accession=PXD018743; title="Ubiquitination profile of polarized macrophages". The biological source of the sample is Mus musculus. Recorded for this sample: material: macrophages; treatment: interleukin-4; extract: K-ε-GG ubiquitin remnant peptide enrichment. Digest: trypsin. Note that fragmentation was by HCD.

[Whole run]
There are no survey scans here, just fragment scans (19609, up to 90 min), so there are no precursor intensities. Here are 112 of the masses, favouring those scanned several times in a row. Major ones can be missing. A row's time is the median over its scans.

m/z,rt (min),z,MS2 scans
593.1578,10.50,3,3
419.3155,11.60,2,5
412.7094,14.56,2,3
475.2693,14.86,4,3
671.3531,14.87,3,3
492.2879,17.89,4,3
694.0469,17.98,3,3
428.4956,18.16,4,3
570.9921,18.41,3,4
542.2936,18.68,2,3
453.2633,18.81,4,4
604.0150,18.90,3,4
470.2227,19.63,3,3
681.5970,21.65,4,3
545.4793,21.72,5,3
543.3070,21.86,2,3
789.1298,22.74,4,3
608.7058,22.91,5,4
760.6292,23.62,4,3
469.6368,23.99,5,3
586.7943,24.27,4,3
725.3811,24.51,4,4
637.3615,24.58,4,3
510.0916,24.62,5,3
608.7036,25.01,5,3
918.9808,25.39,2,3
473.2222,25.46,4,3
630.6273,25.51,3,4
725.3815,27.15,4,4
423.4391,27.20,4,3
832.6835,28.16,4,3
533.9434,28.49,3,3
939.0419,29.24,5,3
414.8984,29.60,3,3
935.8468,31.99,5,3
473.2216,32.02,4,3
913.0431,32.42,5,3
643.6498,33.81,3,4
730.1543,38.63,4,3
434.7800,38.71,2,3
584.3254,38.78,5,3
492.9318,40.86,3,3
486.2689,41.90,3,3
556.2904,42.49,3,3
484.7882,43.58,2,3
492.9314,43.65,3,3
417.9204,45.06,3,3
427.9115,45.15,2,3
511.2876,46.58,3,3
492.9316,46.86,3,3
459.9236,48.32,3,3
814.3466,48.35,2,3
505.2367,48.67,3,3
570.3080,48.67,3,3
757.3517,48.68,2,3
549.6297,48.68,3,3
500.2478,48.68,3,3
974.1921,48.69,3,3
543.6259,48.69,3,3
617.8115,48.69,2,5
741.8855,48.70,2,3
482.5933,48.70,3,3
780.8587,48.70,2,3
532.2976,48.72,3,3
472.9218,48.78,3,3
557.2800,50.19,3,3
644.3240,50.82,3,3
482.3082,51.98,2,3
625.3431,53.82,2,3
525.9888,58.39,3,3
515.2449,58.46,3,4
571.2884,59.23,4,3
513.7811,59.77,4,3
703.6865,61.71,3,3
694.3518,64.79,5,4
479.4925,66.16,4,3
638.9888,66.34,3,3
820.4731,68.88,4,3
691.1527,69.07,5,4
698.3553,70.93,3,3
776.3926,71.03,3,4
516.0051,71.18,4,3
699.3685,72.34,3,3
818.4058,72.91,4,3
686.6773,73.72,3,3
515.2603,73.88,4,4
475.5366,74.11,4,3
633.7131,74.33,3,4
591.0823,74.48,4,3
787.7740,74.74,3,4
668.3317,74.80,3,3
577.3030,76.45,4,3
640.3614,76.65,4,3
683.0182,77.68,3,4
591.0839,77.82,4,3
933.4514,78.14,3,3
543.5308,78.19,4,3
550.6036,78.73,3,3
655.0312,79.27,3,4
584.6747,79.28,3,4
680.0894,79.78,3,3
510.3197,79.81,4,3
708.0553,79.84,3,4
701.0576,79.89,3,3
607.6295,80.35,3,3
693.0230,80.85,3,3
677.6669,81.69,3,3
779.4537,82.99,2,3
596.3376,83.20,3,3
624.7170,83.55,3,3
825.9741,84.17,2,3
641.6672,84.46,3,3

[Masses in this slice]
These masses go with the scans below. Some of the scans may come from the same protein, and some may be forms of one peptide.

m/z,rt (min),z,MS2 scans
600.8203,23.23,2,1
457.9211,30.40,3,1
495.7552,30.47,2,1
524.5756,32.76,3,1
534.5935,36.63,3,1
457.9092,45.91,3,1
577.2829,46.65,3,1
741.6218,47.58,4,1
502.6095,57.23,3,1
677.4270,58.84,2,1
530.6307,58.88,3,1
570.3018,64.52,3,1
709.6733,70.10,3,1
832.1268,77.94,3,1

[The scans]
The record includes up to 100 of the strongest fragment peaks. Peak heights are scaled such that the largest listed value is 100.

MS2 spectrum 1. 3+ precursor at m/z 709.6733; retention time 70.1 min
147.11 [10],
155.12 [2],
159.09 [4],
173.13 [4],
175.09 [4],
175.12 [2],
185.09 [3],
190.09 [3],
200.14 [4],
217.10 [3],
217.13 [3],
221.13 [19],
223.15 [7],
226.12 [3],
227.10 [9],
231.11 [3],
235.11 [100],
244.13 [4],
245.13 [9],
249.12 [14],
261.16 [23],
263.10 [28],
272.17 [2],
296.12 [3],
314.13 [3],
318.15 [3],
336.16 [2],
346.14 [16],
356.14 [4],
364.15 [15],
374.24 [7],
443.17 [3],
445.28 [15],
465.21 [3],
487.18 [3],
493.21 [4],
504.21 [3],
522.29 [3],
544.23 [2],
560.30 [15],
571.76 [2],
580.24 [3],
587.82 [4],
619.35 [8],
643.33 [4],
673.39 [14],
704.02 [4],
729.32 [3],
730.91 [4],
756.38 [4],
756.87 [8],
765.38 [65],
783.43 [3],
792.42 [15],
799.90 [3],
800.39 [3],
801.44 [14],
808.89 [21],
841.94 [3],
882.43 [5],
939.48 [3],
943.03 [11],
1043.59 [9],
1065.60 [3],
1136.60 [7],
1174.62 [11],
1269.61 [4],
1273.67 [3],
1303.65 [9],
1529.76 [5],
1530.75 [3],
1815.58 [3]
Assignments: 147.11 y1 | 185.09 SP internal | 221.13 FT-CO internal | 227.10 PE internal | 231.11 FT-H2O internal | 235.11 a2 | 244.13 y2-NH3 | 249.12 FT internal | 261.16 y2 | 263.10 b2 | 296.12 SPE-H2O internal | 314.13 SPE internal | 336.16 a3 | 346.14 b3-H2O | 356.14 PEE internal | 364.15 b3 | 374.24 y3 | 443.17 SPEE internal | 445.28 y4 | 487.18 PEEM internal | 493.21 b4-H2O | 522.29 y8++ | 560.30 y5 | 580.24 b5-H2O | 587.82 y9++ | 643.33 y10-H2O++ | 673.39 y6 | 729.32 PEEMK[GG] internal | 756.38 y12-H2O++ | 756.87 y12-NH3++ | 765.38 y12++ | 783.43 y7-H2O | 799.90 y13-H2O++ | 800.39 y13-NH3++ | 801.44 y7 | 808.89 y13++ | 882.43 y14++ | 1043.59 y8 | 1174.62 y9 | 1303.65 y10 | 1529.76 y12
Top candidate: DFTFSPEEMK[GG]QLDALNK
P(correct): 99%
Runners-up: n/a

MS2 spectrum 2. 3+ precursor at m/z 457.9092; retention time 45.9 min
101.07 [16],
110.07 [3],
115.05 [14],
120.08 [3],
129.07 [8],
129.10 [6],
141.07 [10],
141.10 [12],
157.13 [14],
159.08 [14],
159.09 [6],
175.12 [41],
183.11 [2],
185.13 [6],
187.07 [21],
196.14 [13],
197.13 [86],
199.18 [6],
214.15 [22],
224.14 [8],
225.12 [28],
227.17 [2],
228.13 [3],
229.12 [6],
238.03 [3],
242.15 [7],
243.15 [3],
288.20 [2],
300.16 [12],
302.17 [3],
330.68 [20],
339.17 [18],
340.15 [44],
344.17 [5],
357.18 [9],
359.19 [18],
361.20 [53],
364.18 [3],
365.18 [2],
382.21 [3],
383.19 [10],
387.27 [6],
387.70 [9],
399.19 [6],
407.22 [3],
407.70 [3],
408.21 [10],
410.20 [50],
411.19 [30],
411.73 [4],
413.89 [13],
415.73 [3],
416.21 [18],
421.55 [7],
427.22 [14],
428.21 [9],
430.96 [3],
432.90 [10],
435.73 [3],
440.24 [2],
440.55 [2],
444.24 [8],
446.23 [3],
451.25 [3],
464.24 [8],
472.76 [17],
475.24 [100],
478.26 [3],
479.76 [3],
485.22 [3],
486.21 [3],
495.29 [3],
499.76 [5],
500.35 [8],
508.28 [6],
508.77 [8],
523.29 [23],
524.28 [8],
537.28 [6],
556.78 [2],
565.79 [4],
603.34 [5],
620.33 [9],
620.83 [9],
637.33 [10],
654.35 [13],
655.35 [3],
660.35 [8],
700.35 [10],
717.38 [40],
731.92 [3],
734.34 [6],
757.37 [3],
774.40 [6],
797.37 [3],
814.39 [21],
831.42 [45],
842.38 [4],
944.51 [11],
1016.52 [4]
Assignments: 101.07 a1 | 157.13 AL-CO internal | 159.08 DA-CO internal | 159.09 Imm-W | 175.12 y1 | 185.13 AL internal | 187.07 DA internal | 214.15 a2 | 224.14 b2-H2O | 225.12 b2-NH3 | 228.13 LN internal | 229.12 LD internal | 242.15 b2 | 300.16 LDA internal | 339.17 b3-H2O | 340.15 b3-NH3 | 344.17 y2-NH3 | 359.19 y4++ | 361.20 y2 | 407.70 y5-NH3++ | 410.20 b4-H2O | 411.19 b4-NH3 | 416.21 y5++ | 428.21 b4 | 440.24 b7-H2O++ | 464.24 y6-NH3++ | 472.76 y6++ | 475.24 y3 | 499.76 y7-NH3++ | 508.28 y7++ | 523.29 b5-H2O | 556.78 y8-H2O++ | 565.79 y8++ | 637.33 b6-H2O | 655.35 b6 | 700.35 y4-NH3 | 717.38 y4 | 814.39 y5-NH3 | 831.42 y5 | 944.51 y6
Top candidate: QLDALNK[GG]NWR
P(correct): 99%
Runners-up: n/a

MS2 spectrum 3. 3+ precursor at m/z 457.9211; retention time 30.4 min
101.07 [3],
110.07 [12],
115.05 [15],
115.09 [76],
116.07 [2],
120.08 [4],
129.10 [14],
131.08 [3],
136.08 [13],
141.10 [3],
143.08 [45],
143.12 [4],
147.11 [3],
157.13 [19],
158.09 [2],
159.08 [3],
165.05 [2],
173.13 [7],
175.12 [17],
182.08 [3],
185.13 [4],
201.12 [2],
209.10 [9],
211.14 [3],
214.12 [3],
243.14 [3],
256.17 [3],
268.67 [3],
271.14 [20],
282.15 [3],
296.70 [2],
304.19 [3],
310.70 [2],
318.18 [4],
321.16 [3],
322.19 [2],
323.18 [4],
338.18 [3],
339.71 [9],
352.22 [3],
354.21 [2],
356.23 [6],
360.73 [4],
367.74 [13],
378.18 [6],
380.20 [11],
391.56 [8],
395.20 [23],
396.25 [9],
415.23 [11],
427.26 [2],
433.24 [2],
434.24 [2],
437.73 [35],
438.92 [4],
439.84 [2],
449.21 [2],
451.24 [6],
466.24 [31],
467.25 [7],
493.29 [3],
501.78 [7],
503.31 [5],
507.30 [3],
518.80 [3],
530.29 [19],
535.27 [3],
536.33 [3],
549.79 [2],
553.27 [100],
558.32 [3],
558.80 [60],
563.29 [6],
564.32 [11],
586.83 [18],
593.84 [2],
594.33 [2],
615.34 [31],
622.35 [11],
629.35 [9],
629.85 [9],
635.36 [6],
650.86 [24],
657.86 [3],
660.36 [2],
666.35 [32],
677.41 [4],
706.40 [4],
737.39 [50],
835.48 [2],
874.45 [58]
Assignments: 110.07 Imm-H | 115.09 a2 | 131.08 SA-CO internal | 136.08 Imm-Y | 143.08 b2 | 157.13 AI-CO internal | 158.09 y1-NH3 | 159.08 SA internal | 173.13 LS-CO internal | 175.12 y1 | 185.13 AI internal | 201.12 LS internal | 209.10 HA internal | 256.17 b3 | 318.18 b5++ | 321.16 y2-NH3 | 322.19 HAL internal | 338.18 y2 | 356.23 IK[GG] internal | 378.18 y3-NH3 | 380.20 K[GG]H internal | 395.20 y3 | 427.26 AIK[GG] internal | 434.24 y11+++ | 437.73 y8++ | 449.21 y4-NH3 | 451.24 K[GG]HA internal | 466.24 y4 | 493.29 IK[GG]H internal | 535.27 y5-H2O | 549.79 y9-H2O++ | 553.27 y5 | 558.80 y9++ | 564.32 AIK[GG]H internal | 615.34 y10++ | 635.36 b5 | 650.86 y11++ | 666.35 y6 | 706.40 b6 | 737.39 y7 | 874.45 y8
Top candidate: AAIK[GG]HALSAGYR
P(correct): 99%
Runners-up: n/a

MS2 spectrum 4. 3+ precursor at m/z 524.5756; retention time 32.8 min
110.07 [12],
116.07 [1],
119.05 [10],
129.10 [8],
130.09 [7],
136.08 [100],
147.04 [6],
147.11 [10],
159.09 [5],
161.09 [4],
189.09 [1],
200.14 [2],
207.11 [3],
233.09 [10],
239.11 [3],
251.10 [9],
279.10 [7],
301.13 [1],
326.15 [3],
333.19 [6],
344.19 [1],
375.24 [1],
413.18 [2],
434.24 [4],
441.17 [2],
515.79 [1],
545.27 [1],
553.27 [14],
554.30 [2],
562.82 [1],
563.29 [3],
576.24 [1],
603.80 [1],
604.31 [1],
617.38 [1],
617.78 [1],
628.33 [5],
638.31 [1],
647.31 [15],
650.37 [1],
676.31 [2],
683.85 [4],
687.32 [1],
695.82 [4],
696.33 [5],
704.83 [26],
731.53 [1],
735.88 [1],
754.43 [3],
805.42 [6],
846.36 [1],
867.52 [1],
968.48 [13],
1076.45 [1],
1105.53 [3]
Assignments: 110.07 Imm-H | 129.10 y1-H2O | 130.09 y1-NH3 | 136.08 Imm-Y | 147.11 y1 | 159.09 Imm-W | 161.09 ST-CO internal | 189.09 ST internal | 239.11 TH internal | 251.10 a2 | 279.10 b2 | 301.13 HY internal | 326.15 STH internal | 333.19 y2 | 434.24 y3 | 441.17 DSTH internal | 545.27 y4-H2O | 553.27 y7++ | 563.29 y4 | 603.80 y8++ | 638.31 y9-H2O++ | 647.31 y9++ | 695.82 y10-H2O++ | 696.33 y10-H2O++ isotope | 704.83 y10++ | 805.42 y5 | 968.48 y6 | 1105.53 y7
Top candidate: YDSTHYK[GG]ETWK
P(correct): 99%
Runners-up: n/a

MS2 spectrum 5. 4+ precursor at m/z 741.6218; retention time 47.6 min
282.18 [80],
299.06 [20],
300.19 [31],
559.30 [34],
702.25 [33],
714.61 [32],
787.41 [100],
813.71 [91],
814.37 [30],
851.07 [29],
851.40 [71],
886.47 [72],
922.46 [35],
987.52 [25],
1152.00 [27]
Assignments: 282.18 b3-H2O | 300.19 b3 | 559.30 y4 | 787.41 y6 | 851.07 y21+++ | 851.40 y21+++ isotope | 886.47 y7 | 987.52 y8
Top candidate: LSVLIHNSDEHKDIQSC[Carbamidomethyl]TVEVHFQK
P(correct): 90%
Runners-up: n/a

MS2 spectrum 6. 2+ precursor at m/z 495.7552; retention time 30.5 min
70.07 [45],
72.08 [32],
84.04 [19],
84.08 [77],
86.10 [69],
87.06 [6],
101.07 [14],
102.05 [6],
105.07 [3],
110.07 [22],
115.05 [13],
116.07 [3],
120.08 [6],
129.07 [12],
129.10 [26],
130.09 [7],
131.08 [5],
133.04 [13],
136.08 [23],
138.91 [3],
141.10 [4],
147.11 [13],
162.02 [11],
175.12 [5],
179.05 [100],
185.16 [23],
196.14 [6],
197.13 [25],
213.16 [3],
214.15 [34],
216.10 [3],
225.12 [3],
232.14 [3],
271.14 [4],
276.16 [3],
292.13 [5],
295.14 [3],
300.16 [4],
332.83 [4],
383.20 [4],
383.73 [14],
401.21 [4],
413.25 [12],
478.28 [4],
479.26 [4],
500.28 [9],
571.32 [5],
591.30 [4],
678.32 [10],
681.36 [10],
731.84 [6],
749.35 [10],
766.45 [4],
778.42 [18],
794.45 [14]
Assignments: 84.04 Imm-Q-NH3 | 86.10 Imm-L/I | 101.07 a1 | 133.04 Imm-C(cam) | 179.05 y1 | 214.15 a2 | 225.12 b2-NH3 | 292.13 y2 | 383.20 ASK[GG]-H2O internal | 401.21 ASK[GG] internal | 413.25 K[GG]GL internal | 500.28 SK[GG]GL internal | 678.32 y5 | 681.36 b6-H2O | 749.35 y6 | 794.45 b7-H2O
Top candidate: QIASK[GG]GLC[Carbamidomethyl]
P(correct): 90%
Runners-up: n/a

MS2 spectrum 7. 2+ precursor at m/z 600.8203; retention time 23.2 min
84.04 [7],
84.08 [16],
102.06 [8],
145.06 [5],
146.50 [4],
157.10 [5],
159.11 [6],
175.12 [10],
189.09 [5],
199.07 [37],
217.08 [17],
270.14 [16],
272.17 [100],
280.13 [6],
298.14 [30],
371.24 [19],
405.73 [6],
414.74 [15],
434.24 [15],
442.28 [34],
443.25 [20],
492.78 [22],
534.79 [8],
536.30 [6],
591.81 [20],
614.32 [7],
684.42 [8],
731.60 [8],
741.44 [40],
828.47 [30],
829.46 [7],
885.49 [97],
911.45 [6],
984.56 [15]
Assignments: 84.04 Imm-E-H2O | 102.06 a1 | 145.06 GS internal | 157.10 VG internal | 175.12 y1 | 189.09 a2 | 199.07 b2-H2O | 217.08 b2 | 272.17 y2 | 298.14 b3-H2O | 371.24 y3 | 405.73 y7-H2O++ | 414.74 y7++ | 434.24 y8-H2O++ | 442.28 y4 | 443.25 y8++ | 492.78 y9++ | 536.30 y10++ | 591.81 precursor-H2O++ | 684.42 y5 | 741.44 y6 | 828.47 y7 | 885.49 y8 | 911.45 b9-H2O | 984.56 y9
Top candidate: ESVGSGK[GG]AVPR
P(correct): 99%
Runners-up: n/a

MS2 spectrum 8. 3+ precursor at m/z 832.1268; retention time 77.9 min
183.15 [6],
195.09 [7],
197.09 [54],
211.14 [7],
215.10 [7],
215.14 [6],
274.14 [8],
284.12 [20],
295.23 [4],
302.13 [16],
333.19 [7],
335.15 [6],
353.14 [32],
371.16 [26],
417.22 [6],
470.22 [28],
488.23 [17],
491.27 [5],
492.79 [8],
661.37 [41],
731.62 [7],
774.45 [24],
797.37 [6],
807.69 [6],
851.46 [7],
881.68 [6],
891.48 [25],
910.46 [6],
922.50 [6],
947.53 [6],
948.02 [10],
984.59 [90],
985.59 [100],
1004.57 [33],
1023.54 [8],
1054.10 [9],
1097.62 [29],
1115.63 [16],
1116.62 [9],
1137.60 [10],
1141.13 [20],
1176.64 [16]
Assignments: 183.15 PL-CO internal | 197.09 b2-H2O | 211.14 PL internal | 215.10 b2 | 274.14 a3 | 284.12 b3-H2O | 302.13 b3 | 333.19 y2 | 371.16 b4-H2O | 417.22 y3-NH3 | 470.22 b5-H2O | 488.23 b5 | 491.27 y4 | 492.79 y9++ | 661.37 y6 | 774.45 y7 | 851.46 b8 | 947.53 y16++ | 948.02 y16++ isotope | 984.59 y9 | 985.59 y9 isotope | 1097.62 y10-H2O | 1115.63 y10 | 1137.60 b11
Top candidate: [Acetyl]-TASSVLLHTGQK[GG]MPLIGLGTWK
P(correct): 90%
Runners-up: n/a

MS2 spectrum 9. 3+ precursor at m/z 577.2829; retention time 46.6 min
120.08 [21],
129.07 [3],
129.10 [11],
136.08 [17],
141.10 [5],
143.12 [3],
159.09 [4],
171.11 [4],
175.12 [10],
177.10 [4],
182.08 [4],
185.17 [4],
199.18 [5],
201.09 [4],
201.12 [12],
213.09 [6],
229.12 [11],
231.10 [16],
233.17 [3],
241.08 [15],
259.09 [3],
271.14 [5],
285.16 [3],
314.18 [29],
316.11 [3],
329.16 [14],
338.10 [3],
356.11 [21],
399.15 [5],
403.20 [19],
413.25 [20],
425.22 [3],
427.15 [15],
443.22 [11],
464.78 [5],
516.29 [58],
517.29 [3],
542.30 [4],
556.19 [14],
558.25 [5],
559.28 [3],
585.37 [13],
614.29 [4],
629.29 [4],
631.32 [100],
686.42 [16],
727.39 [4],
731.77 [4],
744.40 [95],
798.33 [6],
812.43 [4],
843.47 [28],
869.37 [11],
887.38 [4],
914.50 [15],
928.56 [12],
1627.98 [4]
Assignments: 143.12 AV-CO internal | 171.11 AV internal | 175.12 y1 | 201.09 AE internal | 201.12 ID-CO internal | 229.12 ID internal | 231.10 a2 | 241.08 b2-H2O | 259.09 b2 | 314.18 K[GG]A internal | 316.11 EDA internal | 356.11 b3-H2O | 403.20 y3 | 413.25 K[GG]AV internal | 425.22 AEK[GG]-H2O internal | 427.15 b4-H2O | 443.22 AEK[GG] internal | 516.29 y4 | 542.30 EK[GG]AV internal | 556.19 b5-H2O | 558.25 DAEK[GG] internal | 614.29 y5-NH3 | 631.32 y5 | 744.40 y6 | 798.33 b6-H2O | 843.47 y7 | 869.37 b7-H2O | 887.38 b7 | 914.50 y8
Top candidate: EEDAEK[GG]AVIDLNNR
P(correct): 99%
Runners-up: n/a

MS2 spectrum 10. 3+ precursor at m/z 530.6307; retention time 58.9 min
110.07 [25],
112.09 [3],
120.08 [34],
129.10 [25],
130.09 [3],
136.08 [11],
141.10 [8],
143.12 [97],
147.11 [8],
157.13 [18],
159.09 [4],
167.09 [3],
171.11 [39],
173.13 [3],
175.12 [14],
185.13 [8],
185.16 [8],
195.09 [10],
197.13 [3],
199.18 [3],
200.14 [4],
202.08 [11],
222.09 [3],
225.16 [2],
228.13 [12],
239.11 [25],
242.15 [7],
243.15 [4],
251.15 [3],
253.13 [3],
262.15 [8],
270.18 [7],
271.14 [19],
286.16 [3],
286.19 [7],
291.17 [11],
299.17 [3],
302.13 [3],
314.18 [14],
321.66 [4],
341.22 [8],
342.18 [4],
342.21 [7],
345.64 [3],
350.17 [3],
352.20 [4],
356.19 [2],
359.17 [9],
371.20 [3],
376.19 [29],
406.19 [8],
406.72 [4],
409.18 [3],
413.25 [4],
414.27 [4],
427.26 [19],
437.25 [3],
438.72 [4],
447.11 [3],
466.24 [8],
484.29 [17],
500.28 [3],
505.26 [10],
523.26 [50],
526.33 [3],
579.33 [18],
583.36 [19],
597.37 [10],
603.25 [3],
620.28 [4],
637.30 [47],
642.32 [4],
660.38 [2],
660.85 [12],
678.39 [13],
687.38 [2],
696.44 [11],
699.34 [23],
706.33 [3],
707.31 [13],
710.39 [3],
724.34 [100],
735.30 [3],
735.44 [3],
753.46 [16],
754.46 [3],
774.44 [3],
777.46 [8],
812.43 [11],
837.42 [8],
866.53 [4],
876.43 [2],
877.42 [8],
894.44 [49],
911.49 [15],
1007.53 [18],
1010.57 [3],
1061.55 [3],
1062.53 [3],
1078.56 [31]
Assignments: 112.09 Imm-R-NH3 | 120.08 Imm-F | 143.12 a2 | 157.13 AL-CO internal | 171.11 b2 | 175.12 y1 | 185.13 AL internal | 202.08 SN internal | 242.15 ALG internal | 253.13 y4-H2O++ | 262.15 y2 | 270.18 b3 | 286.19 K[GG]A-CO internal | 314.18 K[GG]A internal | 342.21 VK[GG] internal | 359.17 y3-NH3 | 376.19 y3 | 413.25 VK[GG]A internal | 427.26 K[GG]AL internal | 438.72 y8-H2O++ | 484.29 K[GG]ALG internal | 523.26 y4 | 526.33 LVK[GG]A internal | 583.36 b5 | 620.28 y5-NH3 | 637.30 y5 | 660.85 y11++ | 696.44 b6 | 706.33 y6-H2O | 707.31 y6-NH3 | 710.39 y12++ | 724.34 y6 | 753.46 b7 | 837.42 y7 | 876.43 y8-H2O | 877.42 y8-NH3 | 894.44 y8 | 1007.53 y9 | 1078.56 y10
Top candidate: GLVK[GG]ALGLSNFNSR
P(correct): 99%
Runners-up: n/a

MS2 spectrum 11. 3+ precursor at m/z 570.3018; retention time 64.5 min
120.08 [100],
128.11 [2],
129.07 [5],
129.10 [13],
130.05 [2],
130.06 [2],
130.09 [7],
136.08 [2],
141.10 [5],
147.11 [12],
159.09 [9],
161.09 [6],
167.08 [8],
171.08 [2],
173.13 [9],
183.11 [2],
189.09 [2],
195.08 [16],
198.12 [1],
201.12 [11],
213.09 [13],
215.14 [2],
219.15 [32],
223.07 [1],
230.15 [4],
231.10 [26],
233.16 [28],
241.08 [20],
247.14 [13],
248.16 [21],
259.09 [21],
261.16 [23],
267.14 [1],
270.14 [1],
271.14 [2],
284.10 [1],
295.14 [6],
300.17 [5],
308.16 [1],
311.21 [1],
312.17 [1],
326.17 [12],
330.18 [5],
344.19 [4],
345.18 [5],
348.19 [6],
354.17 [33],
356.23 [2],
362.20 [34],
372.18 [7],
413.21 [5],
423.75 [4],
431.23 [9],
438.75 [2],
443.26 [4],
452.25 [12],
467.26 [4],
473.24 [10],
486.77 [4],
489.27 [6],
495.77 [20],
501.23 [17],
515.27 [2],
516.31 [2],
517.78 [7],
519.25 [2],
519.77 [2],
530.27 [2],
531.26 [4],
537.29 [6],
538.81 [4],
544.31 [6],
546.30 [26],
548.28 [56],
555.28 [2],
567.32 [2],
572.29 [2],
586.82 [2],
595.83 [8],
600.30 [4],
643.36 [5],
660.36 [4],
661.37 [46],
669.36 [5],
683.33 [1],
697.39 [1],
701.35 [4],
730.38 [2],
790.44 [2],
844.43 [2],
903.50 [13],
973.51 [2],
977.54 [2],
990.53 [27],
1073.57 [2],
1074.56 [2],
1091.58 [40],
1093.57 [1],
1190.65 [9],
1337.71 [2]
Assignments: 120.08 Imm-F | 129.10 y1-H2O | 130.09 y1-NH3 | 147.11 y1 | 159.09 Imm-W | 161.09 TS-CO internal | 171.08 TS-H2O internal | 173.13 VT-CO internal | 183.11 VT-H2O internal | 189.09 TS internal | 201.12 VT internal | 219.15 FV-CO internal | 230.15 y2-H2O | 231.10 a2 | 233.16 LF-CO internal | 241.08 b2-H2O | 247.14 FV internal | 248.16 y2 | 259.09 b2 | 261.16 LF internal | 300.17 LW internal | 312.17 SK[GG]-H2O internal | 330.18 SK[GG] internal | 344.19 y3-H2O | 345.18 y3-NH3 | 348.19 FVT internal | 354.17 b3-H2O | 356.23 K[GG]L internal | 362.20 y3 | 372.18 b3 | 413.21 TSK[GG]-H2O internal | 431.23 TSK[GG] internal | 443.26 SK[GG]L internal | 452.25 y6++ | 486.77 y7-H2O++ | 495.77 y7++ | 501.23 b4-H2O | 519.25 b4 | 530.27 y4-H2O | 531.26 y4-NH3 | 537.29 y8-H2O++ | 544.31 TSK[GG]L internal | 546.30 y8++ | 548.28 y4 | 586.82 y9-H2O++ | 595.83 y9++ | 600.30 b5-H2O | 660.36 y10-H2O++ | 661.37 y5 | 669.36 y10++ | 701.35 b6-H2O | 903.50 y6 | 973.51 y7-NH3 | 990.53 y7 | 1073.57 y8-H2O | 1074.56 y8-NH3 | 1091.58 y8 | 1190.65 y9 | 1337.71 y10
Top candidate: EELFVTSK[GG]LWNTK
P(correct): 99%
Runners-up: n/a

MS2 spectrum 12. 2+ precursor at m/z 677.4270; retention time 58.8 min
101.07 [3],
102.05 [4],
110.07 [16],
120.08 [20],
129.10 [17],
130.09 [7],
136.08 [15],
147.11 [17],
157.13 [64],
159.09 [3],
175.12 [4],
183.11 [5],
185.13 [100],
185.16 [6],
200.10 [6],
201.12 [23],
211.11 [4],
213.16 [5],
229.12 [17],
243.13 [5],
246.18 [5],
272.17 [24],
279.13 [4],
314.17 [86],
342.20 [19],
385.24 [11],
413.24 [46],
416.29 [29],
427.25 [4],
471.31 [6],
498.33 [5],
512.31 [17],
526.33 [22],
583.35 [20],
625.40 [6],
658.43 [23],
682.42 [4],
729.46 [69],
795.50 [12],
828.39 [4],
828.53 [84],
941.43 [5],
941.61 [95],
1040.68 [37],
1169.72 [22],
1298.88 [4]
Assignments: 102.05 Imm-E | 129.10 y1-H2O | 130.09 y1-NH3 | 147.11 y1 | 157.13 a2 | 185.13 b2 | 185.16 VL-CO internal | 201.12 EV-CO internal | 211.11 EV-H2O internal | 213.16 VL internal | 229.12 EV internal | 243.13 LE internal | 246.18 y2 | 314.17 b3 | 342.20 LEV internal | 385.24 a4 | 413.24 b4 | 416.29 y4 | 471.31 y8++ | 498.33 a5 | 526.33 b5 | 625.40 b6 | 658.43 y5 | 729.46 y6 | 828.53 y7 | 941.61 y8 | 1040.68 y9 | 1169.72 y10
Top candidate: ALEVLVAK[GG]GLVK
P(correct): 99%
Runners-up: n/a

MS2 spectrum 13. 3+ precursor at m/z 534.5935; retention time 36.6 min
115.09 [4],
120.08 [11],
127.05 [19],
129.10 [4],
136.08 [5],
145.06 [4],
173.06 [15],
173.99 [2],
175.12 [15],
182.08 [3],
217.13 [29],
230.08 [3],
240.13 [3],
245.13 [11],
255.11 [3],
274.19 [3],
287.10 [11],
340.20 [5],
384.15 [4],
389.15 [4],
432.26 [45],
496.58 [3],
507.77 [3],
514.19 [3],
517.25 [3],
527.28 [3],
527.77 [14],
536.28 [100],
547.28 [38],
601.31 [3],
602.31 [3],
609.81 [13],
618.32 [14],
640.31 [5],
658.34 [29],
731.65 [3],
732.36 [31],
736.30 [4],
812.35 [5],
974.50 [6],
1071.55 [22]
Assignments: 120.08 Imm-F | 145.06 a2 | 173.06 b2 | 175.12 y1 | 217.13 PF-CO internal | 230.08 DN internal | 245.13 PF internal | 274.19 y2 | 287.10 b3 | 340.20 PK[GG] internal | 384.15 b4 | 432.26 y4 | 514.19 b5-NH3 | 527.28 y9-H2O++ | 527.77 y9-NH3++ | 536.28 y9++ | 547.28 y5 | 601.31 FPK[GG]N internal | 609.81 y10++ | 618.32 y6 | 640.31 PK[GG]NAD internal | 658.34 y11++ | 732.36 y7 | 974.50 y8 | 1071.55 y9
Top candidate: GDNPFPK[GG]NADGTVR
P(correct): 99%
Runners-up: n/a

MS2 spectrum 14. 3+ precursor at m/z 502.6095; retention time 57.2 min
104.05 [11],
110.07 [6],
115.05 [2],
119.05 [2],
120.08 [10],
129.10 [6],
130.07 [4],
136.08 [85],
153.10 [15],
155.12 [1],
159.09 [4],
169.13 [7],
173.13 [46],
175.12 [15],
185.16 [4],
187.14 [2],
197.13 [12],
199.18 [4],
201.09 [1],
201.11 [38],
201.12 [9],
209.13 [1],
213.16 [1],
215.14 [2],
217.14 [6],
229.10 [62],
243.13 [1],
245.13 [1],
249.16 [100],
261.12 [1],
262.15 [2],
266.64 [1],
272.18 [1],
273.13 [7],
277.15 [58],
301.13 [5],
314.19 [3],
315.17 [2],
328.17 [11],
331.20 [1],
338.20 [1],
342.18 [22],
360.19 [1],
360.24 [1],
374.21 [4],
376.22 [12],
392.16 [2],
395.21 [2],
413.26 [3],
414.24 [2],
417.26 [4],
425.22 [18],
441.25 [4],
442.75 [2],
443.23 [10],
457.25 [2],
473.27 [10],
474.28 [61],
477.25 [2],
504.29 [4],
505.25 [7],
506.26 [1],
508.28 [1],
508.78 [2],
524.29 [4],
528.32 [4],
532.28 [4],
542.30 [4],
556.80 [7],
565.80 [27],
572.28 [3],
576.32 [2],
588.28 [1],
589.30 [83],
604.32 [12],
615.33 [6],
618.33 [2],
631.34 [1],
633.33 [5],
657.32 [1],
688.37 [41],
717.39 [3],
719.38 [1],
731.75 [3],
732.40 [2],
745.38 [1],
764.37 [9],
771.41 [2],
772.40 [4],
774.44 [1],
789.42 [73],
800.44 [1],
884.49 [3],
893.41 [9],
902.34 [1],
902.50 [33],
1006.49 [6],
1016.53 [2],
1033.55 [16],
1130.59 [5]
Assignments: 104.05 Imm-M | 136.08 Imm-Y | 169.13 VP-CO internal | 173.13 TV-CO internal | 175.12 y1 | 185.16 IV-CO internal | 187.14 IT-CO internal | 197.13 VP internal | 201.11 PM-CO internal | 201.12 TV internal | 209.13 y2++ | 213.16 IV internal | 215.14 IT internal | 217.14 MI-CO internal | 229.10 PM internal | 245.13 MI internal | 249.16 a2 | 277.15 b2 | 328.17 VPM internal | 342.18 PMI internal | 376.22 b3 | 395.21 y6++ | 417.26 y2 | 441.25 IVPM internal | 442.75 y7-H2O++ | 443.23 PMIT internal | 457.25 y3-NH3 | 473.27 b4 | 474.28 y3 | 542.30 PMITV internal | 556.80 y9-H2O++ | 565.80 y9++ | 572.28 y4-NH3 | 576.32 a5 | 589.30 y4 | 604.32 b5 | 615.33 y10++ | 688.37 y5 | 717.39 b6 | 771.41 y6-H2O | 789.42 y6 | 800.44 b7-H2O | 884.49 y7-H2O | 902.50 y7 | 1033.55 y8 | 1130.59 y9
Top candidate: YIVPMITVDGK[GG]R
P(correct): 99%
Runners-up: n/a

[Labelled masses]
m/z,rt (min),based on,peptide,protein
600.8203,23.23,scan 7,ESVGSGK[GG]AVPR,Akr1a1
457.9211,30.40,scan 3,AAIK[GG]HALSAGYR,Akr1a1
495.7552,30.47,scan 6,QIASK[GG]GLC[Carbamidomethyl],Smc4
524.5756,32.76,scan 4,YDSTHYK[GG]ETWK,Akr1a1
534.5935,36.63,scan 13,GDNPFPK[GG]NADGTVR,Akr1a1
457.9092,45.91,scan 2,QLDALNK[GG]NWR,Akr1a1
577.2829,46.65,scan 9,EEDAEK[GG]AVIDLNNR,U2af1
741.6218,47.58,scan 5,LSVLIHNSDEHKDIQSC[Carbamidomethyl]TVEVHFQK,Smc4
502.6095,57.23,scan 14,YIVPMITVDGK[GG]R,Akr1a1
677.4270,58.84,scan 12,ALEVLVAK[GG]GLVK,Akr1a1
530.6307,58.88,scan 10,GLVK[GG]ALGLSNFNSR,Akr1a1
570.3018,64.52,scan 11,EELFVTSK[GG]LWNTK,Akr1a1
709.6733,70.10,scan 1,DFTFSPEEMK[GG]QLDALNK,Akr1a1
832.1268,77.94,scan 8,[Acetyl]-TASSVLLHTGQK[GG]MPLIGLGTWK,Akr1a1

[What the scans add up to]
- Scans 1, 2, 3, 4, 7, 8, 10, 11, 12, 13 and 14: 11 peptides of Aldo-keto reductase family 1 member A1 (Akr1a1, Q9JII6). These scans cover residues 2-23, 31-42, 62-85, 121-167 and 278-309 of its 325 residues.
- Scans 5 and 6: 2 peptides of Structural maintenance of chromosomes protein 4 (Smc4, Q8CG47). These scans cover residues 140-164 and 1279-1286 of its 1286 residues.